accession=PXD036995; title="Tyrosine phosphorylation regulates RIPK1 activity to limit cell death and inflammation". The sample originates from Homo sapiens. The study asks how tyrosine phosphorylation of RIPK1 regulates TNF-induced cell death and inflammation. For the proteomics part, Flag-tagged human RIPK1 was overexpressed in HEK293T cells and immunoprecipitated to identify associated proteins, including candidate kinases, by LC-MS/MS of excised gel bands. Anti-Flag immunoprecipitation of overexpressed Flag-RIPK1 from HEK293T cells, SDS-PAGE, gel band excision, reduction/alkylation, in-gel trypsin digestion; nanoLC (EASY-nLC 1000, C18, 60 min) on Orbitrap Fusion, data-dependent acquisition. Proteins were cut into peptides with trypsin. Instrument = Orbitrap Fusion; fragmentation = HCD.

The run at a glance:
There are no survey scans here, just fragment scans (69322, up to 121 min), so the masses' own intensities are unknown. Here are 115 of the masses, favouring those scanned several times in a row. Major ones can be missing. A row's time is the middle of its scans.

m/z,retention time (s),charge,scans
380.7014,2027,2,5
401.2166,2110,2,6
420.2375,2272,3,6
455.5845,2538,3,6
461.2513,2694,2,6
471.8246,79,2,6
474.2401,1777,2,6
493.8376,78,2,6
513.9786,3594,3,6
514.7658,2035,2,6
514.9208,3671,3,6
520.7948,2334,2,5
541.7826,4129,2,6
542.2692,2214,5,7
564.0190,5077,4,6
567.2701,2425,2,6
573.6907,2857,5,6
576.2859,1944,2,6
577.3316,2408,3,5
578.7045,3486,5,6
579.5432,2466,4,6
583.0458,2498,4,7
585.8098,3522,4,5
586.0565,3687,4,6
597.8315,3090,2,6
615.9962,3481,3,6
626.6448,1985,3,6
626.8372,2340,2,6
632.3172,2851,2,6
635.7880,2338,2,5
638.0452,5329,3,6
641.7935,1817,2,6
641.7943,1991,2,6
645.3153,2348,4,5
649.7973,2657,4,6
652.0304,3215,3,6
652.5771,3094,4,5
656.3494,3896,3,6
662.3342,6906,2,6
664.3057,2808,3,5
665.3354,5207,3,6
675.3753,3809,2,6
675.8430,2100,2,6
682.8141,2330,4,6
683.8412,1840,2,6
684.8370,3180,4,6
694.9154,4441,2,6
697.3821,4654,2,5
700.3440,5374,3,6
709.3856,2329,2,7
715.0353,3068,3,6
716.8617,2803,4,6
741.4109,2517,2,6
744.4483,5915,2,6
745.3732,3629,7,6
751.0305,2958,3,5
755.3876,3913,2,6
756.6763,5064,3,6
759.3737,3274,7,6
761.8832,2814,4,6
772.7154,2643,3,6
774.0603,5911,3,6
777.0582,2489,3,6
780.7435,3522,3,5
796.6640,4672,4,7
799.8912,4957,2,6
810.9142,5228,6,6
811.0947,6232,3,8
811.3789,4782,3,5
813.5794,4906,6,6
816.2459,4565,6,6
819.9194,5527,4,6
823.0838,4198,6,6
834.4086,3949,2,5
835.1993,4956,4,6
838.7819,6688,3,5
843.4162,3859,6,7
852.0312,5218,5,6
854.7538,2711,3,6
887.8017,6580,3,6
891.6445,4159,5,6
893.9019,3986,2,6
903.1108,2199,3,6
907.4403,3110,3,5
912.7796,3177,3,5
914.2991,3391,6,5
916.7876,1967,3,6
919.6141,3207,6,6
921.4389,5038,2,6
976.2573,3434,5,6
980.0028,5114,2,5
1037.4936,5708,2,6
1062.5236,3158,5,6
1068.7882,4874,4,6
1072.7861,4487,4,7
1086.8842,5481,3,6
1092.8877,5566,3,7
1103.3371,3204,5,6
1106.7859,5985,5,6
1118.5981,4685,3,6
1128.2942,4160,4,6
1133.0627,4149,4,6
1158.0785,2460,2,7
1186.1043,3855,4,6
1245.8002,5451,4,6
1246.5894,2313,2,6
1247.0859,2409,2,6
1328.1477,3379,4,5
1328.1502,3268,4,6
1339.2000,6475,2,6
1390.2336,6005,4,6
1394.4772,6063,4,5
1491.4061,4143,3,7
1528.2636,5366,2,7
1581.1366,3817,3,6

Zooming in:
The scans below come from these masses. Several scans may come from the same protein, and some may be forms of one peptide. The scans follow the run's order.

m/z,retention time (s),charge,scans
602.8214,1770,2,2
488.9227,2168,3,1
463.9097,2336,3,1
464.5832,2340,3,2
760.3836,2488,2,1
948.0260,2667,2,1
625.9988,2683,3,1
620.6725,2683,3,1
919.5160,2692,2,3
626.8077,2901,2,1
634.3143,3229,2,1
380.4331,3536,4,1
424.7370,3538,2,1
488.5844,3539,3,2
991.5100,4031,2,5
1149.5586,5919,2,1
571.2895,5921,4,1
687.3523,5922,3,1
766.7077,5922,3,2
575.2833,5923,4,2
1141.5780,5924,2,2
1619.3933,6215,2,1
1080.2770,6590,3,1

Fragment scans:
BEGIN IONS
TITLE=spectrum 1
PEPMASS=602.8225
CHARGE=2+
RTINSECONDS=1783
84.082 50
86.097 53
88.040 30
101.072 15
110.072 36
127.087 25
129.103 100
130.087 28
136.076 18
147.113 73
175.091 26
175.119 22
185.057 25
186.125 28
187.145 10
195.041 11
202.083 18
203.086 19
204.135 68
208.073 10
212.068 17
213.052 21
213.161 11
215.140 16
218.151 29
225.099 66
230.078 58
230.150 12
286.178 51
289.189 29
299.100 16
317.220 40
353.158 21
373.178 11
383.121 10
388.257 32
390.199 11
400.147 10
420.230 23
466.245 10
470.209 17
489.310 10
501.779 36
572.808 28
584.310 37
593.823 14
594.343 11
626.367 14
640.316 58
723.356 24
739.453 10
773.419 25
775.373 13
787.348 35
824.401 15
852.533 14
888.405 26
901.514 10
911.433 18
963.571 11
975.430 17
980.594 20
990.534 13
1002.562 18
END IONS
Ions assigned: imm(K-NH3) = 84.08, imm(L/I) = 86.10, imm(D) = 88.04, y1-H2O = 129.10, y1-NH3 = 130.09, y1 = 147.11, a2 = 175.09, y2-H2O = 186.13, b2 = 203.09, y2 = 204.14, y3 = 317.22, prec-H2O++ = 593.82, y7 = 773.42, y8 = 901.51, y9 = 1002.56
Ranking:
#1 AMTKDNNLLGK (prob. 0.99)
From: Heat shock cognate 71 kDa protein (HSPA8, P11142) (or a close relative)
Probable co-eluting peptide: DNSTM[Oxidation]GYMAAK/2 at m/z 602.75, with y2 = 218.15, b2 = 230.08, y3 = 289.19, y4 = 420.23, y6 = 640.32, y7 = 787.35, y8 = 888.41, y9 = 975.43

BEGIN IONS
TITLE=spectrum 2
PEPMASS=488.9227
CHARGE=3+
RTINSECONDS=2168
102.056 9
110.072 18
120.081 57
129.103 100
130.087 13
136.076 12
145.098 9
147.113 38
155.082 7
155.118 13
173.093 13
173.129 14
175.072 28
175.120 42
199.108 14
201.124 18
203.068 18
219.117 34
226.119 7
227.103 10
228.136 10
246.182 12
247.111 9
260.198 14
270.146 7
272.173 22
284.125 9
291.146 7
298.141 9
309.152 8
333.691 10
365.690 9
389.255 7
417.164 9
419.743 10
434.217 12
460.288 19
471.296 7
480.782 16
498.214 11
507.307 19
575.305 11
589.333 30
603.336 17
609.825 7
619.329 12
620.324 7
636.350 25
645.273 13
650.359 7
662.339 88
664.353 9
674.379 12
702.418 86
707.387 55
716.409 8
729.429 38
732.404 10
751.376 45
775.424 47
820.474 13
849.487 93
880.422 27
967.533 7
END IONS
Ions assigned: imm(E) = 102.06, imm(H) = 110.07, imm(F) = 120.08, y1 = 175.12, a2 = 219.12, b2 = 247.11, b4-CH4SO = 434.22, b4 = 498.21, y3 = 507.31, y9++ = 609.83, y4-NH3 = 619.33, y4 = 636.35, y10-H2O++ = 650.36, y5 = 707.39, y6 = 820.47, y7 = 967.53
Ranking:
#1 M[Oxidation]VNHFIAEFK[Carbamidomethyl]R (prob. 0.75)
From: Heat shock cognate 71 kDa protein (HSPA8, P11142), if the peptide is right

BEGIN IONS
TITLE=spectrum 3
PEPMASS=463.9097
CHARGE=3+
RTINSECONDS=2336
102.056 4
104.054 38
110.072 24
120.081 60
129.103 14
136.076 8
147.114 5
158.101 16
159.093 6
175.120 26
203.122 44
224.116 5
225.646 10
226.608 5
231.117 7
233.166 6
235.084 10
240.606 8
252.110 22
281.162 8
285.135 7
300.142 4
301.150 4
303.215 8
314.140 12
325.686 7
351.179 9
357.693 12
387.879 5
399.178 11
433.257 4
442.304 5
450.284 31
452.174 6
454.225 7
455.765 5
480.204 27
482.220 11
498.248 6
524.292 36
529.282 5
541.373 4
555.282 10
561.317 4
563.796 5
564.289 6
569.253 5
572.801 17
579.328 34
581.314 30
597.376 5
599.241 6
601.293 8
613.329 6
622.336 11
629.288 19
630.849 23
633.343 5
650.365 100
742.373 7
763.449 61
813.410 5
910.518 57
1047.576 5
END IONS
Ions assigned: nothing assigned
Ranking: no peptide assigned

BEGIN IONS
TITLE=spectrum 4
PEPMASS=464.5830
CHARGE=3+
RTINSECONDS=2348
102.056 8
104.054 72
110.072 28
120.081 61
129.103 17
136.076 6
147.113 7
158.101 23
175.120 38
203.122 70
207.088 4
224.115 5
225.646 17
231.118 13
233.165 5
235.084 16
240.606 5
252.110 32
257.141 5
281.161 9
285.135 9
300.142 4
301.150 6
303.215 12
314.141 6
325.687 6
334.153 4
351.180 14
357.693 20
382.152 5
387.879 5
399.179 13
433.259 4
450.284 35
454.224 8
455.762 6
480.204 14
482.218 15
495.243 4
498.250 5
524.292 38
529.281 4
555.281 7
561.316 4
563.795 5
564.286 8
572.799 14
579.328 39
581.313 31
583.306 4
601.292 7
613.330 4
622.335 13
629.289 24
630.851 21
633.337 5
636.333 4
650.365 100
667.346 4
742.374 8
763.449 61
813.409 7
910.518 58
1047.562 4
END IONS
Ions assigned: imm(E) = 102.06, imm(M) = 104.05, imm(H) = 110.07, imm(F) = 120.08, y1 = 175.12, a2 = 203.12, int NH-CO = 224.12, y3++ = 225.65, b2 = 231.12, int NH = 252.11, int HF-CO = 257.14, y4-H2O++ = 281.16, int HF = 285.14, y2 = 303.22, y5++ = 325.69, int VNH = 351.18, y9+++ = 387.88, int NHF = 399.18, y3-NH3 = 433.26, y3 = 450.28, a4 = 454.22, y7++ = 455.76, b4 = 482.22, int VNHF = 498.25, y8++ = 524.29, y4-H2O = 561.32, y9-NH3++ = 572.80, y4 = 579.33, y9++ = 581.31, a5 = 601.29, y10-NH3++ = 622.34, b5 = 629.29, y10++ = 630.85, y5-NH3 = 633.34, y5 = 650.37, b6 = 742.37, y6 = 763.45, b7 = 813.41, y7 = 910.52
Ranking:
#1 MVNHFIAEFKR (prob. 0.99)
From: Heat shock cognate 71 kDa protein (HSPA8, P11142)

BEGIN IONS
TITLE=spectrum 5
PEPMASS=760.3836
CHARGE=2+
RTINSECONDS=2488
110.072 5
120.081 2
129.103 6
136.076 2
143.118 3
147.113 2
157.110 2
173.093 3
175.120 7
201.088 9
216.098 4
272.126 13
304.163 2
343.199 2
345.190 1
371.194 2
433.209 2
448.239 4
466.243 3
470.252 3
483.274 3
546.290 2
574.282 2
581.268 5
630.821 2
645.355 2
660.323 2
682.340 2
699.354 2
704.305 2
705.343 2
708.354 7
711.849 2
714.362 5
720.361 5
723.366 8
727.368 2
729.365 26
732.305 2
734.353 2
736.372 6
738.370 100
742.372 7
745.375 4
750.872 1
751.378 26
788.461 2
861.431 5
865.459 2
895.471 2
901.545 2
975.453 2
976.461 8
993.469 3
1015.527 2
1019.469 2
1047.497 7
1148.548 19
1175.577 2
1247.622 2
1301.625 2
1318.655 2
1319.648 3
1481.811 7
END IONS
Ions assigned: imm(H) = 110.07, y1-H2O = 157.11, y1 = 175.12, b2 = 216.10, y3-H2O = 345.19, b4-H2O = 448.24, b4 = 466.24, a6 = 704.31, y13-NH3++ = 708.35, b6 = 732.31, prec-H2O++ = 751.38, y8 = 788.46, y9 = 901.55
Ranking:
#1 SQIHDIVLVGGSTR plus a calcium ion in place of two protons (+37.947 Da), site not determined (prob. 0.40)
From: Heat shock cognate 71 kDa protein (HSPA8, P11142), if the peptide is right

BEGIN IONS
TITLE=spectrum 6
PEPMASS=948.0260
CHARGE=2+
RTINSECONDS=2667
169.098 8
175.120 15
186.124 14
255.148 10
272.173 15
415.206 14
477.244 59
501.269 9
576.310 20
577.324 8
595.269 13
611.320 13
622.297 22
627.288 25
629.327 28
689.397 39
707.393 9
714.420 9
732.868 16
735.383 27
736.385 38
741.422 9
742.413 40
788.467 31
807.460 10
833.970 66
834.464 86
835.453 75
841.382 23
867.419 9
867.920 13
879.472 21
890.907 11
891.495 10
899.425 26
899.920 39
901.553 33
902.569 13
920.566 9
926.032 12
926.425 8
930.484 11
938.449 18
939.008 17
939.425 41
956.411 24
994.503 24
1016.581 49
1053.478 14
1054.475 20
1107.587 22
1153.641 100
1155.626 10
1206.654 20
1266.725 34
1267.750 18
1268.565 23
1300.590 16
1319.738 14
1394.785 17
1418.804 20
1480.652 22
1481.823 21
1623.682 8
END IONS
Ions assigned: nothing assigned
Ranking: unknown

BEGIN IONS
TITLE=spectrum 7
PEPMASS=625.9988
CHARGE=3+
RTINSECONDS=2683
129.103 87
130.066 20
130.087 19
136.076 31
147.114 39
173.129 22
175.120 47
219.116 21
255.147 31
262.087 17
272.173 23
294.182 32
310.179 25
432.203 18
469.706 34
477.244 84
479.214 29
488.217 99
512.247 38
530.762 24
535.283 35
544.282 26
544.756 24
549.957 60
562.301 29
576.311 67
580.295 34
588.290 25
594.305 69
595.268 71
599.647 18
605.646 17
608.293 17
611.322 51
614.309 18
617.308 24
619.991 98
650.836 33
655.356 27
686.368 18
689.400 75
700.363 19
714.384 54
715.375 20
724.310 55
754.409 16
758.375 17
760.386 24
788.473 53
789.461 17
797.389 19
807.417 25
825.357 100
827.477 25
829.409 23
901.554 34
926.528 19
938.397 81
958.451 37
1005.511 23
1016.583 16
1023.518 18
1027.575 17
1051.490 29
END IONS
Ions assigned: y1 = 175.12, y5 = 477.24, b8-H2O++ = 479.21, b8++ = 488.22, b9++ = 544.76, y15+++ = 549.96, y6 = 576.31, b10++ = 594.31, prec-H2O+++ = 619.99, b11++ = 650.84, y7 = 689.40, b12++ = 700.36, y14++ = 760.39, y8 = 788.47, y9 = 901.55
Ranking:
#1 LDKSQIHDIVLVGGSTR + a potassium ion in place of a proton (+37.956 Da) (site open) (prob. 0.40)
From: Heat shock cognate 71 kDa protein (HSPA8, P11142), if the peptide is right

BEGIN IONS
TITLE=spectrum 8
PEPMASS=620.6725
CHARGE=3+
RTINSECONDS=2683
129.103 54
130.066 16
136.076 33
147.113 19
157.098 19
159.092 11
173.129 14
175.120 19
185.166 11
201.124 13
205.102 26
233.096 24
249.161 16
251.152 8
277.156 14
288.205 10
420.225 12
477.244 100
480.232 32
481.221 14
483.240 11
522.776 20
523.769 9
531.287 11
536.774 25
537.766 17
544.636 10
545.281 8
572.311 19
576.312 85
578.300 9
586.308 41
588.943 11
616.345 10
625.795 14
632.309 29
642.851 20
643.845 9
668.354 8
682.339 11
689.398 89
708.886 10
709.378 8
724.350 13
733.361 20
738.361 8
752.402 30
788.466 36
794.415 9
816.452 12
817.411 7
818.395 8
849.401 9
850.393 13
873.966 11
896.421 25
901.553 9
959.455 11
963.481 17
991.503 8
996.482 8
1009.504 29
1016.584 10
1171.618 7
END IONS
Ions assigned: int VG-CO = 129.10, int VG = 157.10, y1 = 175.12, a2 = 201.12, int IH = 251.15, y4 = 420.23, y5 = 477.24, b8++ = 480.23, b9++ = 536.77, y15+++ = 544.64, b5 = 572.31, y6 = 576.31, b10++ = 586.31, b11++ = 642.85, b6-NH3 = 668.35, y7 = 689.40, y13++ = 708.89, y14++ = 752.40, y8 = 788.47, y15++ = 816.45, y16++ = 873.97, y9 = 901.55, b8 = 959.46, b10 = 1171.62
Ranking:
#1 LDKSQIHDIVLVGGSTR and a sodium ion in place of a proton (+21.982 Da), position not fixed by the fragments (prob. 0.90)
From: Heat shock cognate 71 kDa protein (HSPA8, P11142)

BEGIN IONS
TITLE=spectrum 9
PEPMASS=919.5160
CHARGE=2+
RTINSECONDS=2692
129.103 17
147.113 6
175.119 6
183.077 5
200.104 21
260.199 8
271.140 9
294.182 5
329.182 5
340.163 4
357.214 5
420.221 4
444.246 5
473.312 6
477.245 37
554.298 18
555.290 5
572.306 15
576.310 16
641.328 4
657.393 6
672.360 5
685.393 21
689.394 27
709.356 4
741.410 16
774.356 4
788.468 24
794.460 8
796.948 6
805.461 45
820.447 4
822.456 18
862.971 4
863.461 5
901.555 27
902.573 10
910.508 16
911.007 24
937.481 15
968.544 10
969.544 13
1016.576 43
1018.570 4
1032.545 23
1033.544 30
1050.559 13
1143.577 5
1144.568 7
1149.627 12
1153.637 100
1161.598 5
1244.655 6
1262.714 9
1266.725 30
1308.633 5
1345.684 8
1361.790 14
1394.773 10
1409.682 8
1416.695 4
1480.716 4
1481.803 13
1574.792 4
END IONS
Against scan 8, the neutral mass is about 21.98 Da lighter. The peaks in common include scan 8's b5, y1, y4, y5, y6, y7, y8 and y9. Shifted by that mass, divided by the ion's charge: scan 8's b8 to 937.48, b10 to 1149.63, y14++ to 741.41, y15++ to 805.46, y16++ to 862.97.
Ions assigned: y1 = 175.12, int SQI = 329.18, b3 = 357.21, y4 = 420.22, b4 = 444.25, y5 = 477.25, b5-H2O = 554.30, b5 = 572.31, y6 = 576.31, a6 = 657.39, y7-NH3 = 672.36, b6 = 685.39, y7 = 689.39, y14++ = 741.41, y8 = 788.47, a7 = 794.46, y15-NH3++ = 796.95, y15++ = 805.46, b7 = 822.46, y16++ = 862.97, y9 = 901.56, prec-H2O++ = 910.51, prec-NH3++ = 911.01, b8 = 937.48, y10 = 1016.58, b9-H2O = 1032.55, b9-NH3 = 1033.54, b9 = 1050.56, b10 = 1149.63, y11 = 1153.64, b11 = 1262.71, y12 = 1266.73, b12 = 1361.79, y13 = 1394.77, y14 = 1481.80
Ranking:
#1 LDKSQIHDIVLVGGSTR (prob. 0.99)
From: Heat shock cognate 71 kDa protein (HSPA8, P11142)

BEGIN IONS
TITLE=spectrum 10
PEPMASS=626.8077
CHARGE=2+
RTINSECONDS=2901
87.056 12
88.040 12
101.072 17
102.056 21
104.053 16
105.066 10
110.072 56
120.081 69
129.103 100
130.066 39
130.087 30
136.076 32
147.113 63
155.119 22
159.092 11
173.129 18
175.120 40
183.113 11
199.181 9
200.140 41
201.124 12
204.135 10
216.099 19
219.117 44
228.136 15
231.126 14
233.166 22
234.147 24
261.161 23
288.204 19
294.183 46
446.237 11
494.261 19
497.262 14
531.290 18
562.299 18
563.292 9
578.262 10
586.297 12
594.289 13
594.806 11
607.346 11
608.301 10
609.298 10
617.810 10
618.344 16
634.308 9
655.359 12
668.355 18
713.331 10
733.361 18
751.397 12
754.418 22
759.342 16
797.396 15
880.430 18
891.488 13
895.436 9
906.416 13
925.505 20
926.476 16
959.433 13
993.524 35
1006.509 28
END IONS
Ions assigned: imm(E) = 102.06, imm(M) = 104.05, imm(H) = 110.07, imm(F) = 120.08, y1-H2O = 129.10, y1-NH3 = 130.09, y1 = 147.11, b2-CH4SO = 183.11, a2 = 219.12, y2 = 294.18, y7++ = 446.24, y4 = 494.26, prec-CH4SO++ = 594.81, y5 = 607.35, prec-H2O++ = 617.81, y6 = 754.42, b6 = 759.34, y7 = 891.49, b8-CH4SO = 895.44, b8 = 959.43, y8 = 1006.51
Ranking:
#1 M[Oxidation]VN[Deamidated]HFIAEFK (prob. 0.99)
From: Heat shock cognate 71 kDa protein (HSPA8, P11142)

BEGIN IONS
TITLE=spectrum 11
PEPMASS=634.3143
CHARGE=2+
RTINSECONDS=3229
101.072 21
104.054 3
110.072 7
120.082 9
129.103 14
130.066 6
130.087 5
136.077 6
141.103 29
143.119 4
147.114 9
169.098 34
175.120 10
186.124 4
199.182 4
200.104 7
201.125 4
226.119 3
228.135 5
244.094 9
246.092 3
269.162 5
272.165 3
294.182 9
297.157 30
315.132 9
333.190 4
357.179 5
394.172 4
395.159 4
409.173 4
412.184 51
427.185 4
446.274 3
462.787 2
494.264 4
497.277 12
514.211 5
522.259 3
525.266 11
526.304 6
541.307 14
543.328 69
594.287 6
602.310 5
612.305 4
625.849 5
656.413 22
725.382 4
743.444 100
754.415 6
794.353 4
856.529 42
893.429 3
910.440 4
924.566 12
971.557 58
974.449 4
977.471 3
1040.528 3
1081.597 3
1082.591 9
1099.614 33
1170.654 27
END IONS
Ions assigned: imm(M) = 104.05, imm(H) = 110.07, imm(F) = 120.08, y1-H2O = 129.10, y1-NH3 = 130.09, y1 = 147.11, y2 = 294.18, b3-CH4SO = 297.16, y4 = 494.26, b4 = 514.21, y6 = 754.42, b8-CH4SO = 910.44, b8 = 974.45
Ranking:
#1 M[Oxidation]VNH[Oxidation]FIAEFK (prob. 0.40)
From: Heat shock cognate 71 kDa protein (HSPA8, P11142), if the peptide is right

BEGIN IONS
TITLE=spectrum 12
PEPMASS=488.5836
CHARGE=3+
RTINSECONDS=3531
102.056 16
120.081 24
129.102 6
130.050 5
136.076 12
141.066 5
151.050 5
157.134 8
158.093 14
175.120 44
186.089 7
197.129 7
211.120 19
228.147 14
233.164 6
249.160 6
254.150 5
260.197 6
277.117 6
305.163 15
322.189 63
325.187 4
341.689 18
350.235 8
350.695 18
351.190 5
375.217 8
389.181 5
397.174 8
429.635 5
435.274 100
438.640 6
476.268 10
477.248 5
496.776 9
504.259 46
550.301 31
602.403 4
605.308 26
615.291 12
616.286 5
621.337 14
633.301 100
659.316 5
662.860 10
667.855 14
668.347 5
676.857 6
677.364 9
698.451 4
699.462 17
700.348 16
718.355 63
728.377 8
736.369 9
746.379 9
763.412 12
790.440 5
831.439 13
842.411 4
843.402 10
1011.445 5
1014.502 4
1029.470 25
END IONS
Ions assigned: imm(E) = 102.06, imm(F) = 120.08, y1-NH3 = 158.09, y1 = 175.12, b2-NH3 = 211.12, b2 = 228.15, int FE = 277.12, y2-NH3 = 305.16, y2 = 322.19, b3 = 375.22, int LN[Ammonia-loss]AD = 397.17, y3 = 435.27, a4 = 476.27, b4 = 504.26, y4 = 550.30, a5 = 605.31, b5-H2O = 615.29, y5 = 621.34, b5 = 633.30, y6-H2O = 700.35, y6 = 718.36, b6-H2O = 728.38, b6 = 746.38, y7 = 831.44, b7 = 843.40, b9 = 1029.47
Ranking:
#1 ARFEELN[Ammonia-loss]ADLFR (prob. 0.90)
From: Heat shock cognate 71 kDa protein (HSPA8, P11142) (or a close relative)

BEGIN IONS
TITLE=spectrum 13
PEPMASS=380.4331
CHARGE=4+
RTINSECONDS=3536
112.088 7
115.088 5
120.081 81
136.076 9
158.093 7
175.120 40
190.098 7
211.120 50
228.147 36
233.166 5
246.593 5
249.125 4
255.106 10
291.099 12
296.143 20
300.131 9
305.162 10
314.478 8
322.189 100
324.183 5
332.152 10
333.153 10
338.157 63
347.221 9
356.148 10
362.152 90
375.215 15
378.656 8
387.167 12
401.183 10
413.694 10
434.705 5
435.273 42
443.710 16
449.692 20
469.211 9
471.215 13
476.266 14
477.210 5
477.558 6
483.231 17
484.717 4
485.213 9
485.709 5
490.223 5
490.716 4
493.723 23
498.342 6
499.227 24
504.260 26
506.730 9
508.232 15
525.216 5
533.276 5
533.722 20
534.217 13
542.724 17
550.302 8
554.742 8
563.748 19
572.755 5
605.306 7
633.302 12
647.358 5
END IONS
Ions assigned: nothing assigned
Ranking: not identified

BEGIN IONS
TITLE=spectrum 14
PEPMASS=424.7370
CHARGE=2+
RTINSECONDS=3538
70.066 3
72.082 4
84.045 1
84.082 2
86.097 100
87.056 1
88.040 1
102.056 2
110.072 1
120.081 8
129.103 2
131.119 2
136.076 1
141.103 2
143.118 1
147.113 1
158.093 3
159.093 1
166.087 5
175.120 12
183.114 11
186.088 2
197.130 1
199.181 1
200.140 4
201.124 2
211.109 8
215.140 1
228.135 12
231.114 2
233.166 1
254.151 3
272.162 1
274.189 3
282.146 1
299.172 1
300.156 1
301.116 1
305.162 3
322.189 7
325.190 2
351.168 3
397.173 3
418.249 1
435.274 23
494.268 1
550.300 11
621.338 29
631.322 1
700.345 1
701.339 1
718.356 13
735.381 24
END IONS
Against scan 12, the neutral mass is about 615.27 Da lighter. Recurring here: scan 12's y1, y2, y3, y4 and y5. Shifted by that mass: that scan's b7 to 228.14 (b2 here).
Ions assigned: imm(L/I) = 86.10, imm(N) = 87.06, imm(D) = 88.04, imm(F) = 120.08, y1-NH3 = 158.09, y1 = 175.12, int NA = 186.09, a2 = 200.14, b2-NH3 = 211.11, b2 = 228.14, b3-NH3 = 282.15, b3 = 299.17, int ADL = 300.16, int NAD = 301.12, y2-NH3 = 305.16, y2 = 322.19, b4-NH3 = 397.17, y3-NH3 = 418.25, y3 = 435.27, y4 = 550.30, y5 = 621.34, y6-NH3 = 718.36, y6 = 735.38
Ranking:
#1 LNADLFR (prob. 0.99)
From: Heat shock cognate 71 kDa protein (HSPA8, P11142) (or a close relative)

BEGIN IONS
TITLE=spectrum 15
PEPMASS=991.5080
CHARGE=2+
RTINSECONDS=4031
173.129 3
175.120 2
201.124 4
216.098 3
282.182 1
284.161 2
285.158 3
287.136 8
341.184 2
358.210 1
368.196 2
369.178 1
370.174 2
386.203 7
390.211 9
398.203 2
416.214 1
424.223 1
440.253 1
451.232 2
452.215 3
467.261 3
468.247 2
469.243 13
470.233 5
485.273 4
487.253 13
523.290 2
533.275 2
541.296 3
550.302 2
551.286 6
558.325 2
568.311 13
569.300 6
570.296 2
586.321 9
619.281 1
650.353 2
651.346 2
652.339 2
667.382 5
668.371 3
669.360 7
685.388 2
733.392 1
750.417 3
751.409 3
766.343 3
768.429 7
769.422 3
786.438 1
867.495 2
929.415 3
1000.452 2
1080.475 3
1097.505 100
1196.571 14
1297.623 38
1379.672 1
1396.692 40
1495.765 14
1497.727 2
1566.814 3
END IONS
Ions assigned: a2 = 173.13, y1 = 175.12, b2 = 201.12, int TN = 216.10, b3-H2O = 284.16, int NAV = 285.16, int TNA = 287.14, int VTNA = 386.20, y3 = 390.21, b4-H2O = 398.20, b4 = 416.21, b5-H2O = 469.24, b5 = 487.25, a6 = 558.33, b6-H2O = 568.31, b6-NH3 = 569.30, b6 = 586.32, y5 = 619.28, b7-H2O = 667.38, b7-NH3 = 668.37, b7 = 685.39, b8-H2O = 768.43, b8 = 786.44, b9-H2O = 867.50, y7 = 929.42, y8 = 1000.45, y9-NH3 = 1080.48, y9 = 1097.51, y10 = 1196.57, y11 = 1297.62, y12-NH3 = 1379.67, y12 = 1396.69, y13 = 1495.77
Ranking:
#1 TVTNAVVTVPAYFNDSQR (prob. 0.99)
From: Heat shock cognate 71 kDa protein (HSPA8, P11142)

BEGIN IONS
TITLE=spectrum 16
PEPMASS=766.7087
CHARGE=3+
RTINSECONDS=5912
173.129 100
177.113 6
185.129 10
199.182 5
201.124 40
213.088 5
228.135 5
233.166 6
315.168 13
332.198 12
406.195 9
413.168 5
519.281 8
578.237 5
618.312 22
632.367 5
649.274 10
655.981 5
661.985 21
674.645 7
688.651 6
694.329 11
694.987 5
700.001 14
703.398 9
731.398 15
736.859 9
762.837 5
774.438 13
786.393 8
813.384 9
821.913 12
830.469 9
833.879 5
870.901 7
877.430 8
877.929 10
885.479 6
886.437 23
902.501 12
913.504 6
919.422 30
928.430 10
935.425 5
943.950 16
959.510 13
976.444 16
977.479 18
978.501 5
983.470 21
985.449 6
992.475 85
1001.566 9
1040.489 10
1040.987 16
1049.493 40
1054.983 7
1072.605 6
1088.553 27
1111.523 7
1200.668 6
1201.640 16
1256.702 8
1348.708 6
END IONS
Ions assigned: nothing assigned
Ranking: none found

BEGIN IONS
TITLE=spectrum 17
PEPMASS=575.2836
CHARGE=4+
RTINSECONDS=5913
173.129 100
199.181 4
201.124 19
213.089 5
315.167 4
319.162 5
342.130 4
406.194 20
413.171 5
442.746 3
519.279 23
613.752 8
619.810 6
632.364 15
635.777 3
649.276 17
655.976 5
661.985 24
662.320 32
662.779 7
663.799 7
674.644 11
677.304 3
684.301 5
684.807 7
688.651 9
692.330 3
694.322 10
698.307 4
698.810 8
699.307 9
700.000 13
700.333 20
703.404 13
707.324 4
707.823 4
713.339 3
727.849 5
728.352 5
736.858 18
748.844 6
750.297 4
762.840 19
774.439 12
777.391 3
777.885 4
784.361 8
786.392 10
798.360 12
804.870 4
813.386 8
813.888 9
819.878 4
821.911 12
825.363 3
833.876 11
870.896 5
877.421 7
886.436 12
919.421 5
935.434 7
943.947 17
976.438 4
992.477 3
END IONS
Ions assigned: nothing assigned
Ranking: unknown

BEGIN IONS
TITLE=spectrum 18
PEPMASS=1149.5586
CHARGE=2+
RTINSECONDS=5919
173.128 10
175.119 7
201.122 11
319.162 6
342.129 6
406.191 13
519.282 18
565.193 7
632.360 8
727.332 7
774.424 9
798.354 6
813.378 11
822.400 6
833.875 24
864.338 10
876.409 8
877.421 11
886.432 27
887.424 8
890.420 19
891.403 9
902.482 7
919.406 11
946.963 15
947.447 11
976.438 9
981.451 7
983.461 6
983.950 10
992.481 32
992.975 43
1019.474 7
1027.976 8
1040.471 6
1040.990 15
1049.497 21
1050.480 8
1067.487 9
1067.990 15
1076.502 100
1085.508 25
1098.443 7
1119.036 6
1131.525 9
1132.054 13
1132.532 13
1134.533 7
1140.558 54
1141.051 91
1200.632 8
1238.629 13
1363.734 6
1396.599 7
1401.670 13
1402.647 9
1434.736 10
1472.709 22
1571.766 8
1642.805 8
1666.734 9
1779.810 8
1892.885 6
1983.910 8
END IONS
Ions assigned: nothing assigned
Ranking: no confident match

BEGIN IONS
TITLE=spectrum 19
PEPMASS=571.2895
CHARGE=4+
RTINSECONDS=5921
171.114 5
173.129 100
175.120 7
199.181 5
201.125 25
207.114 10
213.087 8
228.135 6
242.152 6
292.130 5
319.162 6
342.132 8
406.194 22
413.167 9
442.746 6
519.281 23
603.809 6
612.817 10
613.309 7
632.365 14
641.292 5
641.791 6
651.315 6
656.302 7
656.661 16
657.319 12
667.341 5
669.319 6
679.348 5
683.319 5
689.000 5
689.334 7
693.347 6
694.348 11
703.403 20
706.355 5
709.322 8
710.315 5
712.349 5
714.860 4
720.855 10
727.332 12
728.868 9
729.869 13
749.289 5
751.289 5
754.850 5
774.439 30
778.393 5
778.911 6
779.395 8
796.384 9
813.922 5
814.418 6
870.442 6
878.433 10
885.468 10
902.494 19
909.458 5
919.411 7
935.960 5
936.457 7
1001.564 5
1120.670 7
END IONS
Ions assigned: nothing assigned
Ranking: no peptide assigned

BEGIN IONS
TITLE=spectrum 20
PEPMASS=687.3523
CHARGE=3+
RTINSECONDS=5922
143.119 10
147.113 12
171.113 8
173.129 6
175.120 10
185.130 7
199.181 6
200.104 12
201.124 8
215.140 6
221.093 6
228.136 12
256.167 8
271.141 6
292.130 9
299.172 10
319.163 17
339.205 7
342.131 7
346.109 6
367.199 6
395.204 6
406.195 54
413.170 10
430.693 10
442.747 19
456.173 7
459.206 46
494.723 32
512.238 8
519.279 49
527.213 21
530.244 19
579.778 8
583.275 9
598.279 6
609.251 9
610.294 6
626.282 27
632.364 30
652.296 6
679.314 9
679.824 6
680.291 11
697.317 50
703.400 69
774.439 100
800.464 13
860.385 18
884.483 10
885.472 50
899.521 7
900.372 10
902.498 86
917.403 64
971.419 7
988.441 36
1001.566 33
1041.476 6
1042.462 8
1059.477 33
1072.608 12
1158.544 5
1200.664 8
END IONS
Ions assigned: int AV-CO = 143.12, y1 = 147.11, int AV = 171.11, int LS-CO = 173.13, int AI = 185.13, int QA = 200.10, int LS = 201.12, int YG = 221.09, int VQ = 228.14, int AAI = 256.17, int QAA = 271.14, int AYG = 292.13, int AVQ = 299.17, y3 = 319.16, int PDE = 342.13, y4 = 406.20, int PDEA = 413.17, y9-H2O++ = 442.75, b4 = 456.17, int PDEAV = 512.24, y5 = 519.28, b5 = 527.21, int PDEAVA = 583.28, b6-NH3 = 609.25, b6 = 626.28, y6 = 632.36, b7-H2O = 679.31, b7-NH3 = 680.29, b7 = 697.32, y7 = 703.40, y8 = 774.44, b8 = 860.39, y9-H2O = 884.48, y9-NH3 = 885.47, b9-NH3 = 900.37, y9 = 902.50, b9 = 917.40, b10-NH3 = 971.42, b10 = 988.44, y10 = 1001.57, b11-H2O = 1041.48, b11-NH3 = 1042.46, b11 = 1059.48, y11 = 1072.61, b12 = 1158.54, y13 = 1200.66
Ranking:
#1 NPDEAVAYGAAVQAAILSGDK (prob. 0.90)
#2 PNDEAVAYGAAVQAAILSGDK (prob. 0.05)
The peaks leave doubt about the order of one residue pair.
From: Heat shock cognate 71 kDa protein (HSPA8, P11142)

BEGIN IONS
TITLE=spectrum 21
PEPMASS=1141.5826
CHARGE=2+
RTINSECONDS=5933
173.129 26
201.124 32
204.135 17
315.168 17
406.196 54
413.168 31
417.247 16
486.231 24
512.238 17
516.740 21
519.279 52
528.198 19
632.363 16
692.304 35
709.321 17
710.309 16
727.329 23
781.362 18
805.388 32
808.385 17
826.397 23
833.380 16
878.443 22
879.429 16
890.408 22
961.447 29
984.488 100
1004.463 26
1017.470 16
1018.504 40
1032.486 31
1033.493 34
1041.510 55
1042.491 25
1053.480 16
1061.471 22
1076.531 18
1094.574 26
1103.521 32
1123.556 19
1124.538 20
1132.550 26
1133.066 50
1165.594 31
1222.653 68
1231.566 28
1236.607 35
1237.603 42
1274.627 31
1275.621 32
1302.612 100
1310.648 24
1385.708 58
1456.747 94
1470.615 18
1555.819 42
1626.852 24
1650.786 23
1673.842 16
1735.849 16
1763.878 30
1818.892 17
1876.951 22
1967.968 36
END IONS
Ions assigned: nothing assigned
Ranking: no peptide assigned

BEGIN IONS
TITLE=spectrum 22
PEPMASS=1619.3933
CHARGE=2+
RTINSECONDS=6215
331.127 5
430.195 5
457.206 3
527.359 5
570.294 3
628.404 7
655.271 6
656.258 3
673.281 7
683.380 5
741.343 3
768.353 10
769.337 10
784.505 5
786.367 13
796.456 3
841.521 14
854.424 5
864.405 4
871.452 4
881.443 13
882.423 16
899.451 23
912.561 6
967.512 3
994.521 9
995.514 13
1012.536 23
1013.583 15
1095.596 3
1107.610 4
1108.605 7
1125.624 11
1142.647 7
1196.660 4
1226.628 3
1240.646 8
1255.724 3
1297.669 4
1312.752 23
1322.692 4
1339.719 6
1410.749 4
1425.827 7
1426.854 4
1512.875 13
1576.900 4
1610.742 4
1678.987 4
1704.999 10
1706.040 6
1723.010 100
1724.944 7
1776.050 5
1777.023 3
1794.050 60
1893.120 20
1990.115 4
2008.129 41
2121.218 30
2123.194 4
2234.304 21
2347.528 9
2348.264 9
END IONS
Ions assigned: nothing assigned
Ranking: unidentified

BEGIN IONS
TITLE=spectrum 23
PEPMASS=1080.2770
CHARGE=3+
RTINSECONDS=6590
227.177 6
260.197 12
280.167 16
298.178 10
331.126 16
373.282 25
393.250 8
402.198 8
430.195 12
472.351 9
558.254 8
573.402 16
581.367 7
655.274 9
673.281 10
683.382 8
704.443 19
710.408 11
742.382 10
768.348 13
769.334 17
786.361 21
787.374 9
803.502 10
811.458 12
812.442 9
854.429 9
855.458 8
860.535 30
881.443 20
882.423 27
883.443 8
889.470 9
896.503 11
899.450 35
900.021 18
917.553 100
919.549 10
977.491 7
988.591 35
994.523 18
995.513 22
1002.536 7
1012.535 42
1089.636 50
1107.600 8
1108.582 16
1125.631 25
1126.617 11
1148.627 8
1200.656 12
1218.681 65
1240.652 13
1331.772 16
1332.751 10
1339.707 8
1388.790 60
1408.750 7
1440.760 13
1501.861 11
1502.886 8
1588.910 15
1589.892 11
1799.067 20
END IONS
Ions assigned: int LL = 227.18, y2 = 260.20, int VTP-H2O = 280.17, int VTP = 298.18, b3 = 331.13, y3 = 373.28, y7-H2O++ = 393.25, a4 = 402.20, b4 = 430.20, y4 = 472.35, b5 = 558.25, y5 = 573.40, int PLSLGI = 581.37, b6-H2O = 655.27, b6 = 673.28, y6 = 704.44, b7-H2O = 768.35, b7-NH3 = 769.33, b7 = 786.36, y7 = 803.50, y8 = 860.54, b8-H2O = 881.44, b8-NH3 = 882.42, b8 = 899.45, y18++ = 900.02, y9 = 917.55, y10 = 988.59, b9-H2O = 994.52, b9-NH3 = 995.51, b9 = 1012.54, y11 = 1089.64, b10-H2O = 1107.60, b10-NH3 = 1108.58, b10 = 1125.63, y12-H2O = 1200.66, y12 = 1218.68, b11 = 1240.65, y13 = 1331.77, y26-NH3++ = 1332.75, b12 = 1339.71, y14 = 1388.79, b13 = 1440.76, y15 = 1501.86, y16 = 1588.91
Ranking:
#1 SENVQDLLLLDVTPLSLGIETAGGVMTVLIK (prob. 0.99)
From: Heat shock cognate 71 kDa protein (HSPA8, P11142)

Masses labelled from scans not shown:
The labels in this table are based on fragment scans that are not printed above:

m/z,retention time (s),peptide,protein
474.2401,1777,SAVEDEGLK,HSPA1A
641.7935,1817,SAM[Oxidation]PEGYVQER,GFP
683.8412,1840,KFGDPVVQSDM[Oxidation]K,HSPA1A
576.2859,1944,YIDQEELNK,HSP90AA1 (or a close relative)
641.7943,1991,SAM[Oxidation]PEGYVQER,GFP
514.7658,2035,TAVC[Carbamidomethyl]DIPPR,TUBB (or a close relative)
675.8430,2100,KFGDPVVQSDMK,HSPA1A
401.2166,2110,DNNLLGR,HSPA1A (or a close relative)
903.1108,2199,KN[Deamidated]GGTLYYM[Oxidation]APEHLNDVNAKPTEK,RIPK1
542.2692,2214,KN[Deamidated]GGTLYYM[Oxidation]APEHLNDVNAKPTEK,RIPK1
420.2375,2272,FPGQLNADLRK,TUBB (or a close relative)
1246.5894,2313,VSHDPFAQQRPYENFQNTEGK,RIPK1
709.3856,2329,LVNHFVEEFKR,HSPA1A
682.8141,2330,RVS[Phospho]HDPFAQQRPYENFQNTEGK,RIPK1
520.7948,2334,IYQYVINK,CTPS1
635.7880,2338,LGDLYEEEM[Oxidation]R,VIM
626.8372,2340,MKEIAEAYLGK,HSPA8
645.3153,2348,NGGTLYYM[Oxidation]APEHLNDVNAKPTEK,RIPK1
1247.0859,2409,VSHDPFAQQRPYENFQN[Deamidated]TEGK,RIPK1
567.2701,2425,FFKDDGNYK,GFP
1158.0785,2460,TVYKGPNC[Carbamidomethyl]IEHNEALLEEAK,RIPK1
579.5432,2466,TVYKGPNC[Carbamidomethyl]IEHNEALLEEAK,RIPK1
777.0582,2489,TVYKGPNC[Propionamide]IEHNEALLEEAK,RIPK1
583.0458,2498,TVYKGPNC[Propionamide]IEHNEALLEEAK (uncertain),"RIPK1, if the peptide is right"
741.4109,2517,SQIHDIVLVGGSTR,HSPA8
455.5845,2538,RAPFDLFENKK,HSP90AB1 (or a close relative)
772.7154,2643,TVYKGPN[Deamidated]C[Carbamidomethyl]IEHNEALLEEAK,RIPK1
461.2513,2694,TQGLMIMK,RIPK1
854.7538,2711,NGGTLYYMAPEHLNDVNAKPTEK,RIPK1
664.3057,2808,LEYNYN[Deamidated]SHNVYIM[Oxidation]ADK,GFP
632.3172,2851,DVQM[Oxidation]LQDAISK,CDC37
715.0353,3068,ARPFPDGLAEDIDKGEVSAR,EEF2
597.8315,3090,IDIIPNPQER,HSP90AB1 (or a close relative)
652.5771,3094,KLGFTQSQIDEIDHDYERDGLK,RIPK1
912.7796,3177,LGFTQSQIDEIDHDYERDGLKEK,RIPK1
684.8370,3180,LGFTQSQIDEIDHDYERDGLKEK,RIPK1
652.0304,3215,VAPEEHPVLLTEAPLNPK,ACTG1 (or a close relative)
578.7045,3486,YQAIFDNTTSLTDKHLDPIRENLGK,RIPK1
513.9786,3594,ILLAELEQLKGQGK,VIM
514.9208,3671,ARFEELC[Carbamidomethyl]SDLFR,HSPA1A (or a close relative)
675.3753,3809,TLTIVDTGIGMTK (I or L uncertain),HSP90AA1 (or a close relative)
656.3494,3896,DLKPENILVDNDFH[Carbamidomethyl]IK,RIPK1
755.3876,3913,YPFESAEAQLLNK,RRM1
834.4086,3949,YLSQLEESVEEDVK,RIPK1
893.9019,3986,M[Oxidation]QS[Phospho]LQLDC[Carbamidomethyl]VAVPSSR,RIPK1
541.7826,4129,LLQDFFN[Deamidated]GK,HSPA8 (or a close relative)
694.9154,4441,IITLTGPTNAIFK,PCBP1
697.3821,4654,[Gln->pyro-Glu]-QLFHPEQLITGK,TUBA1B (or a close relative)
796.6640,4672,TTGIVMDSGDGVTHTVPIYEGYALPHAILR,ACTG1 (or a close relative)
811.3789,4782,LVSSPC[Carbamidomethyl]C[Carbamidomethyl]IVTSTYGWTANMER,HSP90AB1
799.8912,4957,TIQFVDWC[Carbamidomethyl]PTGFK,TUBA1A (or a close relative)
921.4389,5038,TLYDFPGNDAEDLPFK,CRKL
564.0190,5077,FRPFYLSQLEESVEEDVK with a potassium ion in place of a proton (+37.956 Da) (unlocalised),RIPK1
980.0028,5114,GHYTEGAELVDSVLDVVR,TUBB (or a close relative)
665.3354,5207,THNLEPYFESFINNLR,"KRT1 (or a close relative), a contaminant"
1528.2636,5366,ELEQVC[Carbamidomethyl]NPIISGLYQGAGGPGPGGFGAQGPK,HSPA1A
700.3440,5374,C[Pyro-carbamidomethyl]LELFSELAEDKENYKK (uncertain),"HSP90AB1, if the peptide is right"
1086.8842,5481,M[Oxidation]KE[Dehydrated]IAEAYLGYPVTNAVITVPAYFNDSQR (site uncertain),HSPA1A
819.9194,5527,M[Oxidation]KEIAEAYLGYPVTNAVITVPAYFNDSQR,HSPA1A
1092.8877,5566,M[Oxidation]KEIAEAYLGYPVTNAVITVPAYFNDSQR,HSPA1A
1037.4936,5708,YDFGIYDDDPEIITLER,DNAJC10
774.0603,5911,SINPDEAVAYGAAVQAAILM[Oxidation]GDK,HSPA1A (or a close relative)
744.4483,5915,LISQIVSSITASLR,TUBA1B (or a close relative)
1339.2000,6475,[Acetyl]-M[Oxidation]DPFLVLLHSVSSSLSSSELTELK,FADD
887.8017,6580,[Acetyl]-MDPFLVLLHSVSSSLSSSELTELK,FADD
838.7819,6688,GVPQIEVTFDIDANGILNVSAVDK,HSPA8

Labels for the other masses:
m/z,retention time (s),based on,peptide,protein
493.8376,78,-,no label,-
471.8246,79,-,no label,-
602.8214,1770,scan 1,AMTKDNNLLGK,HSPA8 (or a close relative)
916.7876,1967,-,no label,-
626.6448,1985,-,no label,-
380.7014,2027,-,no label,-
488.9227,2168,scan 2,M[Oxidation]VNHFIAEFK[Carbamidomethyl]R (uncertain),"HSPA8, if the peptide is right"
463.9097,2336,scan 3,no label,-
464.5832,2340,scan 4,MVNHFIAEFKR,HSPA8
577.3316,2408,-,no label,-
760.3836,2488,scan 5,SQIHDIVLVGGSTR + a calcium ion in place of two protons (+37.947 Da) (site open) (only a guess),"HSPA8, if the peptide is right"
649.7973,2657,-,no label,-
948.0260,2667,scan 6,no label,-
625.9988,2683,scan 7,LDKSQIHDIVLVGGSTR with a potassium ion in place of a proton (+37.956 Da) (unlocalised) (only a guess),"HSPA8, if the peptide is right"
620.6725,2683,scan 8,LDKSQIHDIVLVGGSTR with a sodium ion in place of a proton (+21.982 Da) (unlocalised),HSPA8
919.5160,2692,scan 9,LDKSQIHDIVLVGGSTR,HSPA8
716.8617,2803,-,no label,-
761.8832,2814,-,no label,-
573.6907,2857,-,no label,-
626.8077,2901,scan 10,M[Oxidation]VN[Deamidated]HFIAEFK,HSPA8
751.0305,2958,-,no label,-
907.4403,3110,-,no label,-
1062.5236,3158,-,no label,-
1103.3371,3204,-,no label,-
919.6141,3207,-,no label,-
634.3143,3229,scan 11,M[Oxidation]VNH[Oxidation]FIAEFK (only a guess),"HSPA8, if the peptide is right"
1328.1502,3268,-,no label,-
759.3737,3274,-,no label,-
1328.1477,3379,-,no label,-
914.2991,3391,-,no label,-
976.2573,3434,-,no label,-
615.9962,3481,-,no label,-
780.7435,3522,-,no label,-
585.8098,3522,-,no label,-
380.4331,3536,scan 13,no label,-
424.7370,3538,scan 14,LNADLFR,HSPA8 (or a close relative)
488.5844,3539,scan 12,ARFEELN[Ammonia-loss]ADLFR,HSPA8 (or a close relative)
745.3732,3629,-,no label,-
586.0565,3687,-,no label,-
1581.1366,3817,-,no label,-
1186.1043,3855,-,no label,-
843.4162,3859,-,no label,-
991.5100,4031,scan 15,TVTNAVVTVPAYFNDSQR,HSPA8
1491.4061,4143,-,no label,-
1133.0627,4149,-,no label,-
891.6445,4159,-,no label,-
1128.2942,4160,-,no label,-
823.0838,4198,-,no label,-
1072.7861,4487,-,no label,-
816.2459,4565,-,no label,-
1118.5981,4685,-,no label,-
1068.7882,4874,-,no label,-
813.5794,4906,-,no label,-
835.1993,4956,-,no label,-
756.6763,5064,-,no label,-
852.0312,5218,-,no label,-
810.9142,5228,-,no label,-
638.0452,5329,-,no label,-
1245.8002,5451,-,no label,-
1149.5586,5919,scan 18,no label,-
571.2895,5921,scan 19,no label,-
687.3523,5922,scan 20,NPDEAVAYGAAVQAAILSGDK,HSPA8
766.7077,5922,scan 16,no label,-
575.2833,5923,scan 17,no label,-
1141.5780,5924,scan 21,no label,-
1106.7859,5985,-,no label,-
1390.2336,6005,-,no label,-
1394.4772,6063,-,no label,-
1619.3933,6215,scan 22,no label,-
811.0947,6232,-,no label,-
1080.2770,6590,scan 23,SENVQDLLLLDVTPLSLGIETAGGVMTVLIK,HSPA8
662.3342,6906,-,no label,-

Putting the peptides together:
- Scans 1, 4, 8, 9, 10, 12, 14, 15, 20 and 23: 9 peptides of Heat shock cognate 71 kDa protein (HSPA8, P11142). These scans cover residues 138-155, 237-247, 300-311, 326-342, 364-415 and 448-458 of its 646 residues. 3 of the peptides could also come from a close relative. Scans 2, 5, 7 and 11 may belong here too.